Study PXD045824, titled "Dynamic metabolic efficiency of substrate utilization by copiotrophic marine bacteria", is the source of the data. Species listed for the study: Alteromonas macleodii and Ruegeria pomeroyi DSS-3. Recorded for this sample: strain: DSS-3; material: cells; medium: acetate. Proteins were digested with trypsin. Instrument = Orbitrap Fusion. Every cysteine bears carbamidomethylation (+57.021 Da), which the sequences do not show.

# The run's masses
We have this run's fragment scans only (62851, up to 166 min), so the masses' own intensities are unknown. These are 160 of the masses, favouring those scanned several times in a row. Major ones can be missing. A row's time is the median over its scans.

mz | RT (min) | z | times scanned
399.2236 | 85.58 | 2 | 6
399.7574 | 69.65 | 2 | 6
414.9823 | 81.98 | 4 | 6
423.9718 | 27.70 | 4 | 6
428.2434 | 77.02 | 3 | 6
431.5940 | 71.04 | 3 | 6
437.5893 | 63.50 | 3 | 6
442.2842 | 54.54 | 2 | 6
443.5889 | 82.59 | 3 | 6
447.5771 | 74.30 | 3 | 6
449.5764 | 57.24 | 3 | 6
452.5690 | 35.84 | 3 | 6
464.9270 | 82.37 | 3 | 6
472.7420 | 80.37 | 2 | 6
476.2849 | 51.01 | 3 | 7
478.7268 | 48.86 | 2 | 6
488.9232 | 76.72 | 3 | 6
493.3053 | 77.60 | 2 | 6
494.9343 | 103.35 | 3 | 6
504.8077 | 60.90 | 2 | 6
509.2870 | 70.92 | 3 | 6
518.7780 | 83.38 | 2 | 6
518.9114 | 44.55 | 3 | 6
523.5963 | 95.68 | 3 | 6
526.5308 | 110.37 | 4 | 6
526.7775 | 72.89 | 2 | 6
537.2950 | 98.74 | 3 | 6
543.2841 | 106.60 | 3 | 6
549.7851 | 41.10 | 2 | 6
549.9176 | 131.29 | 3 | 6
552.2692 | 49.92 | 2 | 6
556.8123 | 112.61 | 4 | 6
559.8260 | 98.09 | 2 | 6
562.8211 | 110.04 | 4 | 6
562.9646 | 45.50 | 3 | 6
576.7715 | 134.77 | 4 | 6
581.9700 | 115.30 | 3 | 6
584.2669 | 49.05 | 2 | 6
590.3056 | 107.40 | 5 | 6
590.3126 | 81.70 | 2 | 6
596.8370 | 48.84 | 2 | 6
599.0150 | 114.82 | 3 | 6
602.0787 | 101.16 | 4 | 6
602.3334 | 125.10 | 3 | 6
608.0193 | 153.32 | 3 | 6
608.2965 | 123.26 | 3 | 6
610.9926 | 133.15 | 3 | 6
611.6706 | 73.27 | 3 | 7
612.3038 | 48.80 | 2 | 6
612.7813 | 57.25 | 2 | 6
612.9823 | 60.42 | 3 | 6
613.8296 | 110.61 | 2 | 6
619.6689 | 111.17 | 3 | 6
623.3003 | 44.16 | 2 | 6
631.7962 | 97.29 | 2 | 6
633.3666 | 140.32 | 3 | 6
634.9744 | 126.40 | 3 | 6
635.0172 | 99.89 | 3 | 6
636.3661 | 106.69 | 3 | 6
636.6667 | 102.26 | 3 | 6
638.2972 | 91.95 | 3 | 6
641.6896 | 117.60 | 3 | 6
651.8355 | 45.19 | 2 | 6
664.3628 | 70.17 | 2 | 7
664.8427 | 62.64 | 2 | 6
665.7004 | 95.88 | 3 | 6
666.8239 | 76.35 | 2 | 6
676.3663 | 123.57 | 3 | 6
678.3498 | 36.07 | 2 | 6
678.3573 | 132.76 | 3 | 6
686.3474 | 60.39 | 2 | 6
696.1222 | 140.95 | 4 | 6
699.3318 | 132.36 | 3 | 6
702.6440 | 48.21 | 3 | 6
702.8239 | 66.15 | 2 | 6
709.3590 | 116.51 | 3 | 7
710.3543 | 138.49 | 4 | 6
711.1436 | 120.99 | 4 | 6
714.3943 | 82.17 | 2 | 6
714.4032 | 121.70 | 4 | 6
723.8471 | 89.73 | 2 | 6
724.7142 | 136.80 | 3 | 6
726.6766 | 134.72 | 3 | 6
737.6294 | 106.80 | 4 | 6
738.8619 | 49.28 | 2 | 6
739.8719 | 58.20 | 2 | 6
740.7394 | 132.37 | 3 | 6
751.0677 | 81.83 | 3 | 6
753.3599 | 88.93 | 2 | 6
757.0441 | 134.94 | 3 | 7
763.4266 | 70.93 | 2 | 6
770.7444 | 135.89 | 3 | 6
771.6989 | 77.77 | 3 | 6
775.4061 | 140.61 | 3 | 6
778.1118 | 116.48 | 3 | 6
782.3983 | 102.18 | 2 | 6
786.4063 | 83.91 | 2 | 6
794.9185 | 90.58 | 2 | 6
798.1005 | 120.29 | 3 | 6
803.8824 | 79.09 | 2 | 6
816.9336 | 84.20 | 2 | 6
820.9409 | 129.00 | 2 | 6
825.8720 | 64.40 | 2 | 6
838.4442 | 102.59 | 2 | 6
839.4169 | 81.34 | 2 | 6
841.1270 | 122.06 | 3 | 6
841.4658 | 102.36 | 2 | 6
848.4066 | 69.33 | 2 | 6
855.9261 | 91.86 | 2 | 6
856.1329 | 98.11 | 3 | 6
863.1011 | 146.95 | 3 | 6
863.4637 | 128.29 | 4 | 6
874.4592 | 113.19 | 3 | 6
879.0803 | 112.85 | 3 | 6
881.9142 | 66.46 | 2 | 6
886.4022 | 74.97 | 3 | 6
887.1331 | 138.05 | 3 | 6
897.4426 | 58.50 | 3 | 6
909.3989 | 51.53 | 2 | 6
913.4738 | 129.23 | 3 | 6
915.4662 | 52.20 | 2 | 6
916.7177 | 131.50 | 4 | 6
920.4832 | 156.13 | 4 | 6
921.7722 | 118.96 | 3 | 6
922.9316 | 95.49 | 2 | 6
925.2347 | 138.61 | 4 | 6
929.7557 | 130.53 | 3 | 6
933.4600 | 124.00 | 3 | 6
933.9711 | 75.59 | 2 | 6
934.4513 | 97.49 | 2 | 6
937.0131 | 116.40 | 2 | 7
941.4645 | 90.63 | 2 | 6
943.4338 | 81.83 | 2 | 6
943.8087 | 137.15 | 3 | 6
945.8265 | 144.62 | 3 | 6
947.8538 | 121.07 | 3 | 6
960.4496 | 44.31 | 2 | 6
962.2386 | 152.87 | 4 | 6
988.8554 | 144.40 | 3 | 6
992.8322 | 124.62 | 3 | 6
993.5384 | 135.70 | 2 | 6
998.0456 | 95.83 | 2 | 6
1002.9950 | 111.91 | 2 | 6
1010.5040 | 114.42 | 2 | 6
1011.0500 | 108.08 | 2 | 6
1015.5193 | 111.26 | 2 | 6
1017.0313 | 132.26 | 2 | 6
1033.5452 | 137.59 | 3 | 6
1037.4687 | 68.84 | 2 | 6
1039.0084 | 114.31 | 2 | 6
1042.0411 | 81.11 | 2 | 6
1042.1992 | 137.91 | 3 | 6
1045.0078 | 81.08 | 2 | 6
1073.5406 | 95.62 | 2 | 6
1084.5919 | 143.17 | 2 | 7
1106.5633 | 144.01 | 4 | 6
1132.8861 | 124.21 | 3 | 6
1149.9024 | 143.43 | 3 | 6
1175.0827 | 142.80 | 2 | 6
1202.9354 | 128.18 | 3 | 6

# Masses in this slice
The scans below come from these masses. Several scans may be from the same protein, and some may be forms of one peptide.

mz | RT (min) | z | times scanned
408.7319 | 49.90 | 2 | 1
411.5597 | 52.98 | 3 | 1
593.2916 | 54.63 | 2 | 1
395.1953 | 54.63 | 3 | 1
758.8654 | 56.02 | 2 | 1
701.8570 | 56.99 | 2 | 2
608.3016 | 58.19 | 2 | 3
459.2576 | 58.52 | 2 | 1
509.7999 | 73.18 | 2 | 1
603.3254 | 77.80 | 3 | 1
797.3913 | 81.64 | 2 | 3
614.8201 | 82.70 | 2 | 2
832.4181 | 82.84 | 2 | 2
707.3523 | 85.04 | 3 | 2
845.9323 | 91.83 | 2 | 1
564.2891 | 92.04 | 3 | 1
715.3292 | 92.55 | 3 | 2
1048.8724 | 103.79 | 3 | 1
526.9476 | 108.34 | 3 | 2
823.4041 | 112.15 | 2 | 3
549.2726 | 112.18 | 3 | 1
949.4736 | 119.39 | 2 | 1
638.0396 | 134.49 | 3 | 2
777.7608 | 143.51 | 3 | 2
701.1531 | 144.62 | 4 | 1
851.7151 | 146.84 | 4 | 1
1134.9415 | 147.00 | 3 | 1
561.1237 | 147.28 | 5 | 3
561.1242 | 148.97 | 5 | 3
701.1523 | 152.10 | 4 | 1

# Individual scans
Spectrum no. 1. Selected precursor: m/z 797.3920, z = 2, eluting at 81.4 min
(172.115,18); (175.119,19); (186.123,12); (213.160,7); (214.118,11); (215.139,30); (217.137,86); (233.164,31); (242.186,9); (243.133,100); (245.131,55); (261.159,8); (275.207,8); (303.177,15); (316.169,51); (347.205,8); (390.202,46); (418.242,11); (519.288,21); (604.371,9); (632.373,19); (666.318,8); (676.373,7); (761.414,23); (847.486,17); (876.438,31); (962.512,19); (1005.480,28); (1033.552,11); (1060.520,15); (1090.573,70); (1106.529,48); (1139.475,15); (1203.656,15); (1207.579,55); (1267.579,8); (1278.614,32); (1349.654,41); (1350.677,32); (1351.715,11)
Fragment ions: y1 at 175.119 | y3 at 347.205 | y4 at 418.242 | y5 at 519.288 | y6 at 632.373 | y7 at 761.414 | y8 at 876.438 | y9 at 1005.480 | y10 at 1106.529 | y11 at 1207.579 | y12 at 1278.614 | y13 at 1349.654 | b2 at 245.131 | b3 at 316.169 | y13-H2O^2 at 666.318 | a2 at 217.137 | internal LT at 215.139
Top candidate: MLAATTEDELTAATR (0.99)
Probably co-isolated: IEFIGADGSVSELKK [z=2] - b2 at 243.133 | y2 at 275.207 | b3 at 390.202 | y8 at 847.486 | y9 at 962.512 | y10 at 1033.552 | y11 at 1090.573 | y12 at 1203.656

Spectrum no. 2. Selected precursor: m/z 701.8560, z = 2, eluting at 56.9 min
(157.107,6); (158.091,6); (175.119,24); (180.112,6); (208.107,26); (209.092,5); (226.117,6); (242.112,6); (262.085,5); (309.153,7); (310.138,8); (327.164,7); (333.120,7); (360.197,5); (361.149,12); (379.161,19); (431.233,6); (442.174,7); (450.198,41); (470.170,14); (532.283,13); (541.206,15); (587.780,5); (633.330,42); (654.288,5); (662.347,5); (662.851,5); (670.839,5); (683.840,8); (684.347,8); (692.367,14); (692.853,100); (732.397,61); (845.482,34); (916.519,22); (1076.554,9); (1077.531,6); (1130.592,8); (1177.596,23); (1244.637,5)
Fragment ions: y1 at 175.119 | y3 at 360.197 | y4 at 431.233 | y5 at 532.283 | y6 at 633.330 | y7 at 732.397 | y8 at 845.482 | y9 at 916.519 | y10 at 1076.554 | y11 at 1177.596 | b2 at 226.117 | b3 at 327.164 | y1-H2O at 157.107 | y1-NH3 at 158.091 | b2-H2O at 208.107 | b2-NH3 at 209.092 | b3-H2O at 309.153 | b3-NH3 at 310.138 | b4-NH3 at 470.170 | b5-NH3 at 541.206 | b6-NH3 at 654.288 | prec-H2O^2 at 692.853 | internal TC at 262.085 | internal TCA at 333.120
Top candidate: QPTCAIVTTAANR (0.99)

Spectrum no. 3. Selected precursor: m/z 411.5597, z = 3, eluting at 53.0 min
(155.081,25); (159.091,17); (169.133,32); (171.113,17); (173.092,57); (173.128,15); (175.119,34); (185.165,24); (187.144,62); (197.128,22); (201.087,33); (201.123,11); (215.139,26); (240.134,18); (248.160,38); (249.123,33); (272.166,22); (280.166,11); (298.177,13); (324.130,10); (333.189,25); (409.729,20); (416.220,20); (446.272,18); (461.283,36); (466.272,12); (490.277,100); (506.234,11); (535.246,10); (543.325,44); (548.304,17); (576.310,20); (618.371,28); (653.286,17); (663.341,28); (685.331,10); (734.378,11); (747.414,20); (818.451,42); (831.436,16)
Fragment ions: y1 at 175.119 | y4 at 490.277 | y5 at 618.371 | y6 at 747.414 | y7 at 818.451 | y7^2 at 409.729 | y8^2 at 466.272 | b2 at 201.087 | a2 at 173.092
Top candidate: AETLAEKPAFR (0.99)
Probably co-isolated: TPVTPWGKDTK [z=3] - y2 at 248.160 | b3 at 298.177 | y5 at 548.304 | y6 at 734.378 | y7 at 831.436

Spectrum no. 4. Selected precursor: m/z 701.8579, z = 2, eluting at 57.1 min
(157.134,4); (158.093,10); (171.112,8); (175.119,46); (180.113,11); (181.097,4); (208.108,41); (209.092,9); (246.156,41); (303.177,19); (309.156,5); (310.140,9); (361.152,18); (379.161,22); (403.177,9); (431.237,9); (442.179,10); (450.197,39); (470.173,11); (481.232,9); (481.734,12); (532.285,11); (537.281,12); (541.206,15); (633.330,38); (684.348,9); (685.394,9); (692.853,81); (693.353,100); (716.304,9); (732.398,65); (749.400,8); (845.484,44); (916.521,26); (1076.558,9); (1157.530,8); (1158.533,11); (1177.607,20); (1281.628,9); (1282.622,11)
Same precursor as scan 2 and at about the same time. Recurring here: scan 2's y4, y5, y6, y7, y8, y9, y10 and y11.
Fragment ions: y1 at 175.119 | y4 at 431.237 | y5 at 532.285 | y6 at 633.330 | y7 at 732.398 | y8 at 845.484 | y9 at 916.521 | y10 at 1076.558 | y11 at 1177.607 | y1-NH3 at 158.093 | b2-H2O at 208.108 | b2-NH3 at 209.092 | b3-H2O at 309.156 | b3-NH3 at 310.140 | b4-NH3 at 470.173 | b5-NH3 at 541.206 | prec-H2O^2 at 692.853 | prec-NH3^2 at 693.353
Top candidate: QPTCAIVTTAANR (0.99)

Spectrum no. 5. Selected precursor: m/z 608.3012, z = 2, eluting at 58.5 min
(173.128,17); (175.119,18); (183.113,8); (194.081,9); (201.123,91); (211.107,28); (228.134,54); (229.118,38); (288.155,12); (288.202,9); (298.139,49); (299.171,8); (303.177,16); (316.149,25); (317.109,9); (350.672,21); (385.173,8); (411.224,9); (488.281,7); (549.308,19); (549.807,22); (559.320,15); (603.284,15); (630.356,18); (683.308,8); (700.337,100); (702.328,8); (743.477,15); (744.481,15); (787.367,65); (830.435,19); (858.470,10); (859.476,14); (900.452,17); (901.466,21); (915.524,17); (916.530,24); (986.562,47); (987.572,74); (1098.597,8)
Fragment ions: y1 at 175.119 | y2 at 303.177 | y5 at 603.284 | y6 at 700.337 | y6^2 at 350.672 | y7 at 787.367 | y8 at 900.452 | b2 at 229.118 | b3 at 316.149 | y6-NH3 at 683.308 | b2-H2O at 211.107 | b3-H2O at 298.139 | b4-H2O at 411.224 | a2 at 201.123 | a3 at 288.155
Top candidate: DLSLSPGNEQR (0.99)
Probably co-isolated: VQAGDVLRVEK [z=2] - b2 at 228.134 | b3 at 299.171 | y6 at 743.477 | y8 at 915.524 | y9 at 986.562

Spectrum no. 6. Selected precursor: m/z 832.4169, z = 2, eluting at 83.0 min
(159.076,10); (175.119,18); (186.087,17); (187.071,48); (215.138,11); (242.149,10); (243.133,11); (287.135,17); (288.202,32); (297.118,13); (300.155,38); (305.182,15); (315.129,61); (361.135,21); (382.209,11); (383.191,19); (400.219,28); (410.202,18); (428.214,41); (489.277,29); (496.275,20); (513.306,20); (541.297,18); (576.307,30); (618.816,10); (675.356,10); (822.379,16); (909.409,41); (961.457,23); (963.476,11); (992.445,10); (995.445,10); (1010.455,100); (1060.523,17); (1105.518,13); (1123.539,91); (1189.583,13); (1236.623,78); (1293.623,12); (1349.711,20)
Fragment ions: y3 at 305.182 | y5 at 576.307 | y7 at 822.379 | y8 at 909.409 | y9 at 1010.455 | y10 at 1123.539 | y11 at 1236.623 | y11^2 at 618.816 | y12 at 1349.711 | y12^2 at 675.356 | b3 at 186.087 | b4 at 315.129 | b5 at 428.214 | b6 at 541.297 | y9-H2O at 992.445 | b4-H2O at 297.118 | b5-H2O at 410.202 | a4 at 287.135 | a5 at 400.219 | a6 at 513.306 | internal GT at 159.076 | internal GE at 187.071 | internal LT at 215.138 | internal EI at 243.133 | internal GEI at 300.155
Top candidate: GAGEILLTSMDRDGTK (0.99)

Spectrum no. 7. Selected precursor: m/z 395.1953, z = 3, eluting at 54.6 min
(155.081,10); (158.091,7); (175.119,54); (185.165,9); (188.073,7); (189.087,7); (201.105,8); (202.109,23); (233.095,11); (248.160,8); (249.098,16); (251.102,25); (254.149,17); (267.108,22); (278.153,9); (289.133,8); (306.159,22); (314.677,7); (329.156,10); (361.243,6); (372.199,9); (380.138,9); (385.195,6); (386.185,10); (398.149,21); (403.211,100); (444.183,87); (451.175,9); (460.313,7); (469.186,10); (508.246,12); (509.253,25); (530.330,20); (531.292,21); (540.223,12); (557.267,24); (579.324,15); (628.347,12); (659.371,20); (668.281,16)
Fragment ions: y1 at 175.119 | y2 at 306.159 | y3 at 403.211 | y3^2 at 202.109 | b2 at 267.108 | b3 at 398.149 | b4 at 469.186 | b5 at 540.223 | b7 at 668.281 | y1-NH3 at 158.091 | y2-NH3 at 289.133 | y3-NH3 at 386.185 | b2-H2O at 249.098 | b3-H2O at 380.138 | b4-H2O at 451.175
Top candidate: EHMAAAGIPMR (0.99)
Probably co-isolated: RGDDLPPGVMK [z=3] - y2 at 278.153 | b3 at 329.156 | b4 at 444.183 | y5 at 531.292 | b5 at 557.267 | y6 at 628.347

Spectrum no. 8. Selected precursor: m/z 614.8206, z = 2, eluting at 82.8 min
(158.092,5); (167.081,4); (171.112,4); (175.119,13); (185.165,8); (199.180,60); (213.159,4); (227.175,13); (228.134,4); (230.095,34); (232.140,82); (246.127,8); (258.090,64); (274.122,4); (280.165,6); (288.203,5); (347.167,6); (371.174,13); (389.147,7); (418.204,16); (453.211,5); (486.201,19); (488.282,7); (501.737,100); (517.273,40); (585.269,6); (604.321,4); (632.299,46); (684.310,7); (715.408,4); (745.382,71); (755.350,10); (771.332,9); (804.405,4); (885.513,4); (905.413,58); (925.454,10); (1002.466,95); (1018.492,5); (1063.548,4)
Fragment ions: y1 at 175.119 | y2 at 232.140 | y3 at 347.167 | y4 at 418.204 | y5 at 517.273 | y6 at 632.299 | y7 at 745.382 | y8 at 905.413 | y8^2 at 453.211 | y9 at 1002.466 | y9^2 at 501.737 | b2 at 227.175 | y1-NH3 at 158.092 | a2 at 199.180 | internal VA at 171.112 | internal PC-CO at 230.095 | internal CL-CO at 246.127 | internal PC at 258.090 | internal CL at 274.122 | internal IPC at 371.174 | internal CLD at 389.147 | internal PCLD at 486.201 | internal PCLDV at 585.269
Top candidate: IIPCLDVADGR (0.99)

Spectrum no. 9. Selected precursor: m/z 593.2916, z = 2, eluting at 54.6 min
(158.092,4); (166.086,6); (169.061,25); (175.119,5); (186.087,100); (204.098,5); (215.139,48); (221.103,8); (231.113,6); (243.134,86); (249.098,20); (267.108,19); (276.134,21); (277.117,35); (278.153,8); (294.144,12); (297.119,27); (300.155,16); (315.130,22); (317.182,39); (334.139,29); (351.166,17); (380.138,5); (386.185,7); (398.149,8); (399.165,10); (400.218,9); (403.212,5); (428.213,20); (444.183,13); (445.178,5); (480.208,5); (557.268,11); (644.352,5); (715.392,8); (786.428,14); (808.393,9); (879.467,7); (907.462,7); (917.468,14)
Fragment ions: y1 at 175.119 | y3 at 403.212 | y6 at 644.352 | y7 at 715.392 | y8 at 786.428 | y9 at 917.468 | b2 at 267.108 | b3 at 398.149 | y1-NH3 at 158.092 | y3-NH3 at 386.185 | b2-H2O at 249.098 | b3-H2O at 380.138
Top candidate: EHMAAAGIPMR via the M+2 peak (0.99)

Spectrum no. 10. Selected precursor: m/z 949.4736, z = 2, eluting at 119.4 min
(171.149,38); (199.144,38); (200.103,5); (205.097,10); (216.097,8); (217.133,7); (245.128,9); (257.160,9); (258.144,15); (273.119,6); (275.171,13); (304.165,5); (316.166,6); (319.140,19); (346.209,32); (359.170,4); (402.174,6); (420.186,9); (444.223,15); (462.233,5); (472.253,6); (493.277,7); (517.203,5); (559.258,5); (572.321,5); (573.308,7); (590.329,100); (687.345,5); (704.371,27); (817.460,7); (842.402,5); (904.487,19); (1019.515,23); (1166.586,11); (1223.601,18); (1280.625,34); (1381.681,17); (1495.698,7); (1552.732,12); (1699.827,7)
Fragment ions: y2 at 275.171 | y4 at 493.277 | y5 at 590.329 | y6 at 704.371 | y7 at 817.460 | y8 at 904.487 | y9 at 1019.515 | y10 at 1166.586 | y11 at 1223.601 | y12 at 1280.625 | y13 at 1381.681 | y14 at 1495.698 | y16 at 1699.827 | b2 at 199.144 | b3 at 346.209 | b15 at 1552.732 | y2-H2O at 257.160 | y2-NH3 at 258.144 | y5-NH3 at 573.308 | y6-NH3 at 687.345 | a2 at 171.149 | internal AQ at 200.103 | internal FG at 205.097 | internal NT at 216.097 | internal PF-CO at 217.133 | internal PF at 245.128 | internal GNT at 273.119 | internal VFG at 304.165 | internal PFA at 316.166 | internal FGN at 319.140 | internal NPF at 359.170 | internal FGNT at 420.186 | internal PFAQ at 444.223 | internal LNPF at 472.253
Top candidate: VVFGNTGGFDSLNPFAQK (0.99)

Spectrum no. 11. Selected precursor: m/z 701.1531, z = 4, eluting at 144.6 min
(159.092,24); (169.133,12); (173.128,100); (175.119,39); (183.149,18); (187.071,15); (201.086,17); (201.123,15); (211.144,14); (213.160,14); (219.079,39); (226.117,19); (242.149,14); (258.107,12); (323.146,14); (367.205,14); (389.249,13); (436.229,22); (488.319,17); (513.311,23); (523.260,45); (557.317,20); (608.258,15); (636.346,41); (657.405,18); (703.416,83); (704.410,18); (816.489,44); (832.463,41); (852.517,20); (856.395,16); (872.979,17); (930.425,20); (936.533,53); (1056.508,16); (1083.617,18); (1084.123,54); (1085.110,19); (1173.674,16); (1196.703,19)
Fragment ions: y3 at 389.249 | y4 at 488.319 | y6 at 703.416 | y7 at 816.489 | y20^2 at 1083.617 | b2 at 201.123 | b5 at 523.260 | b6 at 636.346 | b7^2 at 367.205 | b8 at 832.463 | b17^2 at 872.979 | b21-NH3^2 at 1085.110 | a2 at 173.128 | internal IP-CO at 183.149 | internal IP at 211.144 | internal VL at 213.160 | internal QI at 242.149 | internal NAH at 323.146 | internal NAHI at 436.229
Top candidate: TVNAHIPVVGSVDKVLDQILSQVNKK (0.90)

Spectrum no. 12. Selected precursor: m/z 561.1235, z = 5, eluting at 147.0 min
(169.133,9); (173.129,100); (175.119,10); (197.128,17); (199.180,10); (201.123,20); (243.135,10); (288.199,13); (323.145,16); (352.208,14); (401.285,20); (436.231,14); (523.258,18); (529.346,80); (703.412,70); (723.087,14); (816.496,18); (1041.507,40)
Same neutral mass as scan 11, in a different charge state, but 2 min later. Recurring here: that scan's b2, b5, y6 and y7.
Fragment ions: y6 at 703.412 | y6^2 at 352.208 | y7 at 816.496 | b2 at 201.123 | b5 at 523.258 | a2 at 173.129 | internal PV-CO at 169.133 | internal PV at 197.128 | internal NAH at 323.145 | internal NAHI at 436.231
Top candidate: TVNAHIPVVGSVDKVLDQILSQVNKK (0.60) / anything else (0.40)

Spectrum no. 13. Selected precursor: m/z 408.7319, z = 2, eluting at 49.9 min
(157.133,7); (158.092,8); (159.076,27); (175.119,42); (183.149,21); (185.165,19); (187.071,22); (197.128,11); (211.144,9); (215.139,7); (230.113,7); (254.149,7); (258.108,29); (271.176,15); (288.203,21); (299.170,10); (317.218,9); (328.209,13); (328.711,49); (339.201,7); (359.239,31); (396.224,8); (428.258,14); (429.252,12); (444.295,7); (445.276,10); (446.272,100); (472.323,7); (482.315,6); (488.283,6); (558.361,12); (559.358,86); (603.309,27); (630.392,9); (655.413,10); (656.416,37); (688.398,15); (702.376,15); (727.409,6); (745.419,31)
Fragment ions: y1 at 175.119 | y2 at 288.203 | y3 at 359.239 | y4 at 446.272 | y5 at 559.358 | y6 at 688.398 | y7 at 745.419 | b3 at 258.108 | y1-NH3 at 158.092 | y2-NH3 at 271.176 | y4-H2O at 428.258 | y7-H2O at 727.409 | a3 at 230.113 | internal GE at 187.071
Top candidate: AGELSAIR (0.99)
Probably co-isolated: SAPLQGLK [z=2] - b2 at 159.076 | y3 at 317.218 | y4 at 445.276 | y5 at 558.361 | y6 at 655.413

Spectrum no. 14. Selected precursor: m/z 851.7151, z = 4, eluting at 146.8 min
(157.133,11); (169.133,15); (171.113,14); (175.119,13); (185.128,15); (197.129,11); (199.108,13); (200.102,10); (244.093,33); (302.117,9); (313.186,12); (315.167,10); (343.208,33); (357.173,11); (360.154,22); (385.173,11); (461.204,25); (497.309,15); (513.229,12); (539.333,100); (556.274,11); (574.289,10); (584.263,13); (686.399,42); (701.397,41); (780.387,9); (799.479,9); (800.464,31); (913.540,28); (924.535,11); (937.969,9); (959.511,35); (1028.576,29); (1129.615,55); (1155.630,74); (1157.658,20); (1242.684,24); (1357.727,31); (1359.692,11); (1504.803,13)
Fragment ions: y1 at 175.119 | y3 at 343.208 | y5 at 539.333 | y6 at 686.399 | y7 at 799.479 | y8 at 959.511 | y10 at 1155.630 | b2 at 185.128 | b5 at 497.309 | b9 at 924.535 | a2 at 157.133 | internal GAD at 244.093 | internal LAQ at 313.186 | internal PSAE at 385.173 | internal PSAEQ at 513.229 | internal PSAEQA at 584.263
Top candidate: ALAQLWGLAAPSAEQALTLGADVPVCLFPVPAR via the M+1 peak (0.90)

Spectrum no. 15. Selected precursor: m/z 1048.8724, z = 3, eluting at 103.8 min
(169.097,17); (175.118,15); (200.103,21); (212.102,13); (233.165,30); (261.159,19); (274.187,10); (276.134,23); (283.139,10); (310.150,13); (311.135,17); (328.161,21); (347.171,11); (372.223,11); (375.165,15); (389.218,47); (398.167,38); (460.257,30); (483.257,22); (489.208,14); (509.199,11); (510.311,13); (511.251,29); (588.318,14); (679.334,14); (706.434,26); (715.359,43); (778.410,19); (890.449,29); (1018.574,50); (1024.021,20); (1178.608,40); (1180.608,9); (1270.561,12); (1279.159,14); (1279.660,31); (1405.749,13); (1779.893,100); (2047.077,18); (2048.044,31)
Fragment ions: y1 at 175.118 | y2 at 274.187 | y4 at 510.311 | y6 at 706.434 | y9 at 1018.574 | y10 at 1178.608 | y12 at 1405.749 | y15 at 1779.893 | y15^2 at 890.449 | y18 at 2047.077 | y18^2 at 1024.021 | y23^2 at 1279.159 | b2 at 261.159 | b3 at 389.218 | b4 at 460.257 | b5 at 588.318 | a2 at 233.165 | internal PA at 169.097 | internal QA at 200.103 | internal PN at 212.102 | internal FQ at 276.134 | internal PAN at 283.139 | internal QAQ at 328.161 | internal FQA at 347.171 | internal PNY at 375.165 | internal PAND at 398.167 | internal PNYN at 489.208 | internal PANDL at 511.251 | y23^2 M+1 at 1279.660
Top candidate: LFQAQPANDLPAVPNYNICPTNPVHVVR (0.90)

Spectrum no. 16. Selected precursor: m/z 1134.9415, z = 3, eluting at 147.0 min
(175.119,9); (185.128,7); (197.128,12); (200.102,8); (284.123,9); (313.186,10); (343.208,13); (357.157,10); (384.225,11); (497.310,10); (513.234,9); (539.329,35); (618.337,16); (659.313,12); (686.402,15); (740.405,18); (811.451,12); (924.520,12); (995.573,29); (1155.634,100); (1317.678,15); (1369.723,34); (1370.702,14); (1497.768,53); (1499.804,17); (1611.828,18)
Fragment ions: y1 at 175.119 | y3 at 343.208 | y5 at 539.329 | y6 at 686.402 | y10 at 1155.634 | y12 at 1369.723 | y14 at 1497.768 | b2 at 185.128 | b4 at 384.225 | b5 at 497.310 | b7 at 740.405 | b9 at 924.520 | b10 at 995.573 | internal VP at 197.128 | internal AQ at 200.102 | internal LAQ at 313.186 | internal PVC at 357.157
Top candidate: ALAQLWGLAAPSAEQALTLGADVPVCLFPVPAR (0.90)

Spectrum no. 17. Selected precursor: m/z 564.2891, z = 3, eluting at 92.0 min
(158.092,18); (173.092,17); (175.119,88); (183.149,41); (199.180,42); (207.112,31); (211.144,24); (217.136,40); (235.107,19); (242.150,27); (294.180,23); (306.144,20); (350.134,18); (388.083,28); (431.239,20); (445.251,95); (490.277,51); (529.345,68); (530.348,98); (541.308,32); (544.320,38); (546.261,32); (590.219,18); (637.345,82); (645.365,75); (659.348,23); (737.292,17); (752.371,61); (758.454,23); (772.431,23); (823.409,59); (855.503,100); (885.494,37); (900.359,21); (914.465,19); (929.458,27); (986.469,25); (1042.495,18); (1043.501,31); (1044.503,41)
Fragment ions: y1 at 175.119 | y5 at 445.251 | y6 at 544.320 | y7 at 645.365 | y8 at 758.454 | y9 at 855.503 | b2 at 173.092 | b5 at 590.219 | b6 at 737.292 | y1-NH3 at 158.092
Top candidate: TAEQCFVPLTVGGGVR (0.99)
Probably co-isolated: AAYADFPAFR [z=2] - b3 at 306.144 | y4 at 490.277 | y5 at 637.345 | y6 at 752.371 | y7 at 823.409 | y8 at 986.469

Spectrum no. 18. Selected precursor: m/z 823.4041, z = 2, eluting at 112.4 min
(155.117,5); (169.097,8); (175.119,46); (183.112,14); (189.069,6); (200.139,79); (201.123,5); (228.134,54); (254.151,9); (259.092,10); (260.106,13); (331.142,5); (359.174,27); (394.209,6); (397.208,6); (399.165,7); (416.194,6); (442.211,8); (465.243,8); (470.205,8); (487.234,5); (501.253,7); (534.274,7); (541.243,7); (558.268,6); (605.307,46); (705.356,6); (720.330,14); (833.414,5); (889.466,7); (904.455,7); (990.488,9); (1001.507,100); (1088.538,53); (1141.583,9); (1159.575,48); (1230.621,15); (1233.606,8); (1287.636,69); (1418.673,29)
Fragment ions: y1 at 175.119 | y4 at 534.274 | y5 at 605.307 | y6 at 720.330 | y7 at 833.414 | y8 at 904.455 | y9 at 1001.507 | y9^2 at 501.253 | y10 at 1088.538 | y11 at 1159.575 | y12 at 1230.621 | y13 at 1287.636 | y14 at 1418.673 | b2 at 228.134 | b3 at 359.174 | b4 at 416.194 | b5 at 487.234 | b6 at 558.268 | b4-NH3 at 399.165 | b5-NH3 at 470.205 | b6-NH3 at 541.243 | a2 at 200.139 | internal PA at 169.097 | internal MG at 189.069 | internal MGA at 260.106 | internal MGAA at 331.142 | internal PAID at 397.208
Top candidate: NLMGAASPAIDAMIDR (0.99)

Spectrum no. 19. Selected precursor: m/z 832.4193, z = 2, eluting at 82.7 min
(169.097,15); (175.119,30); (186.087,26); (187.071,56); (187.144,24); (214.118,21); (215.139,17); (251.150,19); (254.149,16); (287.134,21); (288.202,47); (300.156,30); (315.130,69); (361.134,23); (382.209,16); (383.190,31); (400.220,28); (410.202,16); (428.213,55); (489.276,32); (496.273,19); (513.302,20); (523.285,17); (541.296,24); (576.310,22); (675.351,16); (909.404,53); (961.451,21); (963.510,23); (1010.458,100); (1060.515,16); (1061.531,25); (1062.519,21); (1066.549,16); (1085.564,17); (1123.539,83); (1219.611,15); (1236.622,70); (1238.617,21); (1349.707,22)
Same precursor as scan 6 and at about the same time. Recurring here: that scan's b6, y5, y8, y9, y10, y11, y12 and y12^2.
Fragment ions: y5 at 576.310 | y8 at 909.404 | y9 at 1010.458 | y10 at 1123.539 | y11 at 1236.622 | y12 at 1349.707 | y12^2 at 675.351 | b3 at 186.087 | b4 at 315.130 | b5 at 428.213 | b6 at 541.296 | b5-H2O at 410.202 | b6-H2O at 523.285 | a4 at 287.134 | a5 at 400.220 | a6 at 513.302 | internal GE at 187.071 | internal LT-CO at 187.144 | internal LT at 215.139 | internal GEI at 300.156
Top candidate: GAGEILLTSMDRDGTK (0.90)

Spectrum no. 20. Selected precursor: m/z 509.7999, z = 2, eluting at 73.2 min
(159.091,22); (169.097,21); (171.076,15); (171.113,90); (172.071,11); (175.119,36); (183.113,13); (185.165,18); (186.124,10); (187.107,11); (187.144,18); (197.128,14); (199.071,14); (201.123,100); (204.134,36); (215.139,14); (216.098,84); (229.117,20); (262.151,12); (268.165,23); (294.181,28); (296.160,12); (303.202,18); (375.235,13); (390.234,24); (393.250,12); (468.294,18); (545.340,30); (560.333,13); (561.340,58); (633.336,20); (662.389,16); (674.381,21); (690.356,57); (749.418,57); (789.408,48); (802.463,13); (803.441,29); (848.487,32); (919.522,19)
Fragment ions: y2 at 294.181 | y3 at 393.250 | y5 at 561.340 | y6 at 662.389 | y7 at 749.418 | y8 at 848.487 | y9 at 919.522 | b2 at 171.113 | internal PAV at 268.165
Top candidate: VAVSTPAVFK (0.99)
Probably co-isolated: TNLGGWSVGK [z=2] - y2 at 204.134 | b2 at 216.098 | y3 at 303.202 | y4 at 390.234 | y6 at 633.336 | y7 at 690.356 | y8 at 803.441

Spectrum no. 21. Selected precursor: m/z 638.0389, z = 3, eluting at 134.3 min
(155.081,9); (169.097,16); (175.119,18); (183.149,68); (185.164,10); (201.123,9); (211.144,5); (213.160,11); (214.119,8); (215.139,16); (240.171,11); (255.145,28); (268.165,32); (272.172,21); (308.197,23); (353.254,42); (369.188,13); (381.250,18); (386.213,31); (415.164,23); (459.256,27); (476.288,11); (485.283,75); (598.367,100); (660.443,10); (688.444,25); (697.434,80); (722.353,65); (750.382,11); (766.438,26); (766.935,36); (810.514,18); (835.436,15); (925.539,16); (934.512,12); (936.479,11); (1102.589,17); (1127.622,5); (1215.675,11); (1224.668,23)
Fragment ions: y1 at 175.119 | y2 at 272.172 | y3 at 386.213 | y4 at 485.283 | y5 at 598.367 | y6 at 697.434 | y7 at 810.514 | y8 at 925.539 | y10 at 1127.622 | y11 at 1224.668 | y14^2 at 766.438 | b3 at 268.165 | b4 at 381.250 | b7 at 688.444 | b11 at 1102.589 | b12 at 1215.675 | y2-NH3 at 255.145 | y3-NH3 at 369.188 | a3 at 240.171 | a4 at 353.254 | a7 at 660.443 | internal GP at 155.081 | internal PA at 169.097 | internal PI-CO at 183.149 | internal IV-CO at 185.164 | internal PI at 211.144 | internal IV at 213.160 | internal VN at 214.119 | internal PIP at 308.197 | internal PAMD at 415.164 | internal PPLPA at 476.288 | y14^2 M+1 at 766.935
Top candidate: LGPIPPLPAMDIVLVNPR (0.99)

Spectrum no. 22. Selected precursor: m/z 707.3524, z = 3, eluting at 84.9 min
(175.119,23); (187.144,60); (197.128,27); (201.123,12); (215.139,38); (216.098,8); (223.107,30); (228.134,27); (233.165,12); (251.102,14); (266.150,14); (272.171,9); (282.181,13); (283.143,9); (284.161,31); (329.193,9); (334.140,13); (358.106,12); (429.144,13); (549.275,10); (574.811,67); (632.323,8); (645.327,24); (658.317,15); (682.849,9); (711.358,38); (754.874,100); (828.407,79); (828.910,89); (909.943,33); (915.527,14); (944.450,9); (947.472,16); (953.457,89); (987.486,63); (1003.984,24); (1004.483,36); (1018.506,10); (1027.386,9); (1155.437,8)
Fragment ions: y1 at 175.119 | y7 at 645.327 | y11^2 at 574.811 | y12^2 at 632.323 | y13^2 at 682.849 | y14^2 at 711.358 | y15^2 at 754.874 | y16^2 at 828.407 | y17^2 at 909.943 | y18^2 at 953.457 | y19^2 at 1003.984 | b2 at 215.139 | y9-NH3 at 947.472 | y10-NH3 at 1018.506 | y18-H2O^2 at 944.450 | b2-H2O at 197.128 | b3-H2O at 284.161 | a2 at 187.144 | internal ASG at 216.098 | internal SY-CO at 223.107 | internal SY at 251.102 | y16^2 M+1 at 828.910 | y19^2 M+1 at 1004.483
Top candidate: ITSYFSGTDLAYRPGTASGR (0.99)

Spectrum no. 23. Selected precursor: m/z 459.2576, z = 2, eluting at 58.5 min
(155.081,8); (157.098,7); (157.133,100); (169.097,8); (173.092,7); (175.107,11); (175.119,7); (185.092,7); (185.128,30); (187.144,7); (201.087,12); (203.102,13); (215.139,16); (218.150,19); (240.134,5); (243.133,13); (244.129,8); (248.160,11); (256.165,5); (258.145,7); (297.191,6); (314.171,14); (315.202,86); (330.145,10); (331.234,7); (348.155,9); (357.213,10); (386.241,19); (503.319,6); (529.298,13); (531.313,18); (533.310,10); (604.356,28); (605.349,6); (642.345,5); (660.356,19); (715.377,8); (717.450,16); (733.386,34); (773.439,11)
Fragment ions: y2 at 218.150 | y3 at 315.202 | y4 at 386.241 | y5 at 533.310 | y7 at 733.386 | b2 at 185.128 | b3 at 314.171 | y3-H2O at 297.191 | y7-H2O at 715.377 | a2 at 157.133 | internal AP at 169.097 | internal EA-CO at 173.092 | internal EA at 201.087 | internal IE-CO at 215.139 | internal APA at 240.134 | internal IE at 243.133 | internal EAF-H2O at 330.145 | internal EAF at 348.155
Top candidate: AIEAFAPAK (0.99)

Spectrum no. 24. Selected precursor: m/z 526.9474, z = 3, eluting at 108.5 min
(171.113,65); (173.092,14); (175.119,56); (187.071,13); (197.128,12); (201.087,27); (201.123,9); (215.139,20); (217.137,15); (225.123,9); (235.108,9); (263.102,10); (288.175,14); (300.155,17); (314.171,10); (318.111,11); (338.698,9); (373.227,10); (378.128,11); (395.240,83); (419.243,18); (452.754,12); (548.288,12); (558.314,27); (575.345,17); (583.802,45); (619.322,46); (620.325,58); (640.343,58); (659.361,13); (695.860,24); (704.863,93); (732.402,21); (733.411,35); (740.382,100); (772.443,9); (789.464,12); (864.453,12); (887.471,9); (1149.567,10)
Fragment ions: y1 at 175.119 | y4 at 575.345 | y4^2 at 288.175 | y5^2 at 338.698 | y6^2 at 395.240 | y7^2 at 452.754 | y9^2 at 583.802 | y10^2 at 640.343 | y11^2 at 704.863 | y12^2 at 740.382 | b2 at 171.113 | b3 at 300.155 | y4-NH3 at 558.314 | y5-NH3 at 659.361 | y6-NH3 at 772.443 | y7-NH3 at 887.471 | y9-NH3 at 1149.567 | y11-H2O^2 at 695.860 | internal AE-CO at 173.092 | internal LT-H2O at 197.128 | internal AE at 201.087 | internal LT at 215.139 | internal DF-CO at 235.108 | internal DF at 263.102 | internal AEL at 314.171 | internal DFD at 378.128
Top candidate: VAELDFDLTPFRR (0.99)

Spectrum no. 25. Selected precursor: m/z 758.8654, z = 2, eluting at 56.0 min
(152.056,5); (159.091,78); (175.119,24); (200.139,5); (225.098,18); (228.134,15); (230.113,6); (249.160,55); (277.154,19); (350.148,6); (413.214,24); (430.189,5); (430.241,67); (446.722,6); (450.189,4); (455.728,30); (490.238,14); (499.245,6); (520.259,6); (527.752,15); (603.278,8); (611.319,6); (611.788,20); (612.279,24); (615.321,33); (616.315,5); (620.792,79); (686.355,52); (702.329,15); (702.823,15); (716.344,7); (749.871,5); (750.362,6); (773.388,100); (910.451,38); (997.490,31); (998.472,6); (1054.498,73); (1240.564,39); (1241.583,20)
Fragment ions: y1 at 175.119 | y4 at 430.241 | y6 at 615.321 | y7 at 686.355 | y8 at 773.388 | y9 at 910.451 | y9^2 at 455.728 | y10 at 997.490 | y10^2 at 499.245 | y11 at 1054.498 | y11^2 at 527.752 | y12 at 1240.564 | y12^2 at 620.792 | y13^2 at 702.329 | b2 at 277.154 | b4 at 520.259 | b12 at 1241.583 | y4-NH3 at 413.214 | y9-H2O^2 at 446.722 | y10-H2O^2 at 490.238 | y12-H2O^2 at 611.788 | b12-H2O^2 at 612.279 | a2 at 249.160 | prec-H2O^2 at 749.871 | prec-NH3^2 at 750.362 | internal SH at 225.098 | internal YW at 350.148 | immonium W at 159.091
Top candidate: LYWGSHSAGQPGTR (0.99)

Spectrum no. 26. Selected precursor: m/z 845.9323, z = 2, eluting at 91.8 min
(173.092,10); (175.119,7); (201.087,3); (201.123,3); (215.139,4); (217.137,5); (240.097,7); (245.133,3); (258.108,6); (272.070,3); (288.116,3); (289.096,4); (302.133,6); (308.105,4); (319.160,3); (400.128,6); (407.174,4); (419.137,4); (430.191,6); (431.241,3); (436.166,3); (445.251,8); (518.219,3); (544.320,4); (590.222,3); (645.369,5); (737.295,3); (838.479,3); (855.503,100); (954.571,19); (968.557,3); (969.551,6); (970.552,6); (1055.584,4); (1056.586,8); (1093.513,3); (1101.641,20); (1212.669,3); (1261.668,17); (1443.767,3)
Same neutral mass as scan 17, in a different charge state and at about the same time. Shared peaks include scan 17's b2, b5, b6, y1, y5, y6, y7 and y9.
Fragment ions: y1 at 175.119 | y5 at 445.251 | y6 at 544.320 | y7 at 645.369 | y9 at 855.503 | y10 at 954.571 | y11 at 1101.641 | y12 at 1261.668 | b2 at 173.092 | b3 at 302.133 | b4 at 430.191 | b5 at 590.222 | b6 at 737.295 | y9-NH3 at 838.479 | internal AE at 201.087 | internal TV at 201.123 | internal LT at 215.139 | internal EQ-H2O at 240.097 | internal EQ at 258.108 | internal QC at 289.096 | internal CF at 308.105 | internal CFV at 407.174 | internal QCF at 436.166
Top candidate: TAEQCFVPLTVGGGVR (0.99)

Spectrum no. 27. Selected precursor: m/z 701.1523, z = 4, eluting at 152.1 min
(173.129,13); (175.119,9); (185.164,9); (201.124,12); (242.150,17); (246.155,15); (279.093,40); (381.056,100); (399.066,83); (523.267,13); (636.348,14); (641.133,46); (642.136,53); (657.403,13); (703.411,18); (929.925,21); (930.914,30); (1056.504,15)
Same precursor as scan 11, but 7 min later. Shared peaks include scan 11's b2, b5, b6 and y6.
Fragment ions: y6 at 703.411 | b2 at 201.124 | b5 at 523.267 | b6 at 636.348 | a2 at 173.129
Top candidate: TVNAHIPVVGSVDKVLDQILSQVNKK (0.60) / anything else (0.40)

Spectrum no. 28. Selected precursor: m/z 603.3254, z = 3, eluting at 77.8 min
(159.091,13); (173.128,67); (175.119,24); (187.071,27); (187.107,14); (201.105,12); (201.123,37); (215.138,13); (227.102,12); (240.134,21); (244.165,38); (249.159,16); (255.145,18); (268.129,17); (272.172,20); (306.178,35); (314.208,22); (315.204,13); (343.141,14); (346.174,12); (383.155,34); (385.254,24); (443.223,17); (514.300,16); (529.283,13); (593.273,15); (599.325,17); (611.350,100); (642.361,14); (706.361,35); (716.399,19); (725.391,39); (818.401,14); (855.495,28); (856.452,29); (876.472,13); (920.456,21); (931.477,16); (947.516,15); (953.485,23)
Fragment ions: y1 at 175.119 | y2 at 272.172 | y3 at 385.254 | y4 at 514.300 | y5 at 611.350 | y5^2 at 306.178 | y6 at 725.391 | y8 at 953.485 | b2 at 201.123 | b3 at 314.208 | b8 at 855.495 | b11^2 at 599.325 | y2-NH3 at 255.145 | a2 at 173.128 | internal PE at 227.102 | internal PMN at 343.141 | internal KENA at 443.223
Top candidate: SLIVKENAPMNPELPR (0.90)

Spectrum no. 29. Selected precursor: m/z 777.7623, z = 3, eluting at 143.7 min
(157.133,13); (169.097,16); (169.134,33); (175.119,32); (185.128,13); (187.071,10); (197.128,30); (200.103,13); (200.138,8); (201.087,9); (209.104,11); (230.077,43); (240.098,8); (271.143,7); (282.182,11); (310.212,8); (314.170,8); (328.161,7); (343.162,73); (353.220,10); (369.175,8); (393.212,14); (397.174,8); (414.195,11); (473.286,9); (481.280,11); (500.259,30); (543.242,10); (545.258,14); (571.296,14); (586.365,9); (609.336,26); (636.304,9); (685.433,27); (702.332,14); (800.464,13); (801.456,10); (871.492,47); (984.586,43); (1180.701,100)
Fragment ions: y1 at 175.119 | y4 at 473.286 | y5 at 586.365 | y6 at 685.433 | y7 at 800.464 | y8 at 871.492 | y9 at 984.586 | y11 at 1180.701 | b2 at 230.077 | b3 at 343.162 | b4 at 414.195 | b5 at 543.242 | b4-NH3 at 397.174 | internal LA-CO at 157.133 | internal PA at 169.097 | internal PV-CO at 169.134 | internal LA at 185.128 | internal AD at 187.071 | internal PV at 197.128 | internal AQ at 200.103 | internal AE at 201.087 | internal PAI at 282.182 | internal PVI at 310.212 | internal LAE at 314.170 | internal AQQ at 328.161 | internal PAIA at 353.220 | internal AEPA at 369.175 | internal PAIAQ at 481.280 | internal PAIAQQ at 609.336
Top candidate: NDLAEPAIAQQPVIADVLNALR (0.99)

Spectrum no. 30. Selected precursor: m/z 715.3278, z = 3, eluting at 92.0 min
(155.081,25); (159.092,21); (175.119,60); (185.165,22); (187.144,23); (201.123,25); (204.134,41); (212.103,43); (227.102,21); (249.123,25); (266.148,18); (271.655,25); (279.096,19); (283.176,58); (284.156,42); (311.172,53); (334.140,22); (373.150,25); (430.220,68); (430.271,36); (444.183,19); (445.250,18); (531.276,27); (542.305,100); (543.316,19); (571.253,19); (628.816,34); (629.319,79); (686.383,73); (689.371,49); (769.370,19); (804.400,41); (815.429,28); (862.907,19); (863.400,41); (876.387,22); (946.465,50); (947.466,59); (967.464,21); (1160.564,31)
Fragment ions: y1 at 175.119 | y4 at 445.250 | y5 at 542.305 | y5^2 at 271.655 | y6 at 689.371 | y7 at 804.400 | y8 at 967.464 | b3-H2O at 373.150 | b4-H2O at 444.183 | a2 at 249.123 | immonium W at 159.092
Top candidate: EFNAQKWDSAYDFPAAQR (0.90)

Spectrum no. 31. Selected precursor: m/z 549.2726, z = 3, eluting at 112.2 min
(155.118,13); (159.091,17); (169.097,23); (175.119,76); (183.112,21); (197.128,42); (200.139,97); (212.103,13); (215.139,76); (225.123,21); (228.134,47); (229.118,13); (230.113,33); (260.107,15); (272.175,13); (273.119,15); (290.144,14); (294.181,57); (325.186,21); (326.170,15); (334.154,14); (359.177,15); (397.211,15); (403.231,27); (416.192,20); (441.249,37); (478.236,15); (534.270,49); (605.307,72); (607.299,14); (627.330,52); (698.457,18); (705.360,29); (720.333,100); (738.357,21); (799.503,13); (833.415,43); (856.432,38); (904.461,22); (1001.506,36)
The same neutral mass as scan 18, at another charge and at about the same time. Shared peaks include that scan's b4, y1, y4, y5, y6, y7, y8 and y9.
Fragment ions: y1 at 175.119 | y2 at 290.144 | y3 at 403.231 | y4 at 534.270 | y5 at 605.307 | y6 at 720.333 | y7 at 833.415 | y8 at 904.461 | y9 at 1001.506 | b2 at 228.134 | b3 at 359.177 | b4 at 416.192 | y2-NH3 at 273.119 | y12-NH3^2 at 607.299 | a2 at 200.139 | internal PA at 169.097 | internal AAS-H2O at 212.103 | internal ID at 229.118 | internal AAS at 230.113 | internal MGA at 260.107 | internal PAID at 397.211
Top candidate: NLMGAASPAIDAMIDR (0.99)

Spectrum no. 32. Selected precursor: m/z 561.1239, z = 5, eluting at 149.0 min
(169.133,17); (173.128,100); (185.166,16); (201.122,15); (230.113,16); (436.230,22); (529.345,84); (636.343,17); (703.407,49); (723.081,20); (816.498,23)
Same neutral mass as scan 11, in a different charge state, but 4 min later. The peaks in common include that scan's b2, b6, y6 and y7.
Fragment ions: y6 at 703.407 | y7 at 816.498 | b2 at 201.122 | b6 at 636.343 | a2 at 173.128 | internal NAHI at 436.230
Top candidate: TVNAHIPVVGSVDKVLDQILSQVNKK (0.60) / anything else (0.40)

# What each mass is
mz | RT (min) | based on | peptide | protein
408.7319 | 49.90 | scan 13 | AGELSAIR | ABC transporter, periplasmic substrate-binding protein (Q5LRQ9)
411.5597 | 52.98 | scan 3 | AETLAEKPAFR | Abasic site processing protein (Q5LPE7)
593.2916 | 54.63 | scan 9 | EHMAAAGIPMR via the M+2 peak | hisF
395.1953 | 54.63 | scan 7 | EHMAAAGIPMR | hisF
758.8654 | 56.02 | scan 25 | LYWGSHSAGQPGTR | ABC transporter, periplasmic substrate-binding protein (Q5LRQ9)
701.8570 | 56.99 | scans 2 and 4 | QPTCAIVTTAANR | Abasic site processing protein (Q5LPE7)
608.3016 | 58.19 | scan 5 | DLSLSPGNEQR | ABC transporter, periplasmic substrate-binding protein (Q5LRQ9)
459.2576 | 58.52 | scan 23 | AIEAFAPAK | ispE
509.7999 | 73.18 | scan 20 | VAVSTPAVFK | ispE
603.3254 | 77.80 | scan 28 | SLIVKENAPMNPELPR | ispE
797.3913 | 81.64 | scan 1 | MLAATTEDELTAATR | ABC transporter, periplasmic substrate-binding protein (Q5LRQ9)
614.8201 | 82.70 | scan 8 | IIPCLDVADGR | hisF
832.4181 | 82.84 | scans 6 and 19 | GAGEILLTSMDRDGTK | hisF
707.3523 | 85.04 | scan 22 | ITSYFSGTDLAYRPGTASGR | ABC transporter, periplasmic substrate-binding protein (Q5LRQ9)
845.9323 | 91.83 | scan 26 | TAEQCFVPLTVGGGVR | hisF
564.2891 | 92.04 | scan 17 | TAEQCFVPLTVGGGVR | hisF
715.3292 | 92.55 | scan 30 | EFNAQKWDSAYDFPAAQR | ABC transporter, periplasmic substrate-binding protein (Q5LRQ9)
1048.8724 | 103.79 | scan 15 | LFQAQPANDLPAVPNYNICPTNPVHVVR | Abasic site processing protein (Q5LPE7)
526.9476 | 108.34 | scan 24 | VAELDFDLTPFRR | ABC transporter, periplasmic substrate-binding protein (Q5LRQ9)
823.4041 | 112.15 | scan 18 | NLMGAASPAIDAMIDR | ABC transporter, periplasmic substrate-binding protein (Q5LRQ9)
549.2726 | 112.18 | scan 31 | NLMGAASPAIDAMIDR | ABC transporter, periplasmic substrate-binding protein (Q5LRQ9)
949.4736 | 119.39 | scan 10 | VVFGNTGGFDSLNPFAQK | ABC transporter, periplasmic substrate-binding protein (Q5LRQ9)
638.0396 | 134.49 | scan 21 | LGPIPPLPAMDIVLVNPR | ispE
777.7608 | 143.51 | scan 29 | NDLAEPAIAQQPVIADVLNALR | ispE
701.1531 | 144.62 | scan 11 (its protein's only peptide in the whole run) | TVNAHIPVVGSVDKVLDQILSQVNKK | Acetolactate synthase (A0A126PY19) (rests on one peptide)
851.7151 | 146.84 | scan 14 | ALAQLWGLAAPSAEQALTLGADVPVCLFPVPAR via the M+1 peak | ispE
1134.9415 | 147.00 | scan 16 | ALAQLWGLAAPSAEQALTLGADVPVCLFPVPAR | ispE
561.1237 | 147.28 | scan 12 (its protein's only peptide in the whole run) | TVNAHIPVVGSVDKVLDQILSQVNKK (uncertain) | Acetolactate synthase (A0A126PY19), if the peptide is right (rests on one peptide)
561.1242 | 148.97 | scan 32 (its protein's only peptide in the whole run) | TVNAHIPVVGSVDKVLDQILSQVNKK (uncertain) | Acetolactate synthase (A0A126PY19), if the peptide is right (rests on one peptide)
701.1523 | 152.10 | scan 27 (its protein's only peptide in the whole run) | TVNAHIPVVGSVDKVLDQILSQVNKK (uncertain) | Acetolactate synthase (A0A126PY19), if the peptide is right (rests on one peptide)

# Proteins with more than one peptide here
- Scans 1, 5, 10, 13, 18, 22, 24, 25, 30 and 31: 9 peptides of ABC transporter, periplasmic substrate-binding protein (SPO2066, Q5LRQ9). These scans cover residues 61-78, 274-299, 357-376 and 483-551 of its 604 residues.
- Scans 2, 3, 4 and 15: 3 peptides of Abasic site processing protein (SPO2901, Q5LPE7). These scans cover residues 17-44, 78-88 and 143-155 of its 221 residues.
- Scans 6, 7, 8, 9, 17, 19 and 26: 4 peptides of Imidazole glycerol phosphate synthase subunit HisF (hisF, Q5LU99). These scans cover residues 6-16, 69-84, 165-180 and 241-251 of its 253 residues.
- Scans 14, 16, 20, 21, 23, 28 and 29: 6 peptides of 4-diphosphocytidyl-2-C-methyl-D-erythritol kinase (ispE, Q5LX98). These scans cover residues 2-10, 109-141, 149-192 and 208-229 of its 279 residues.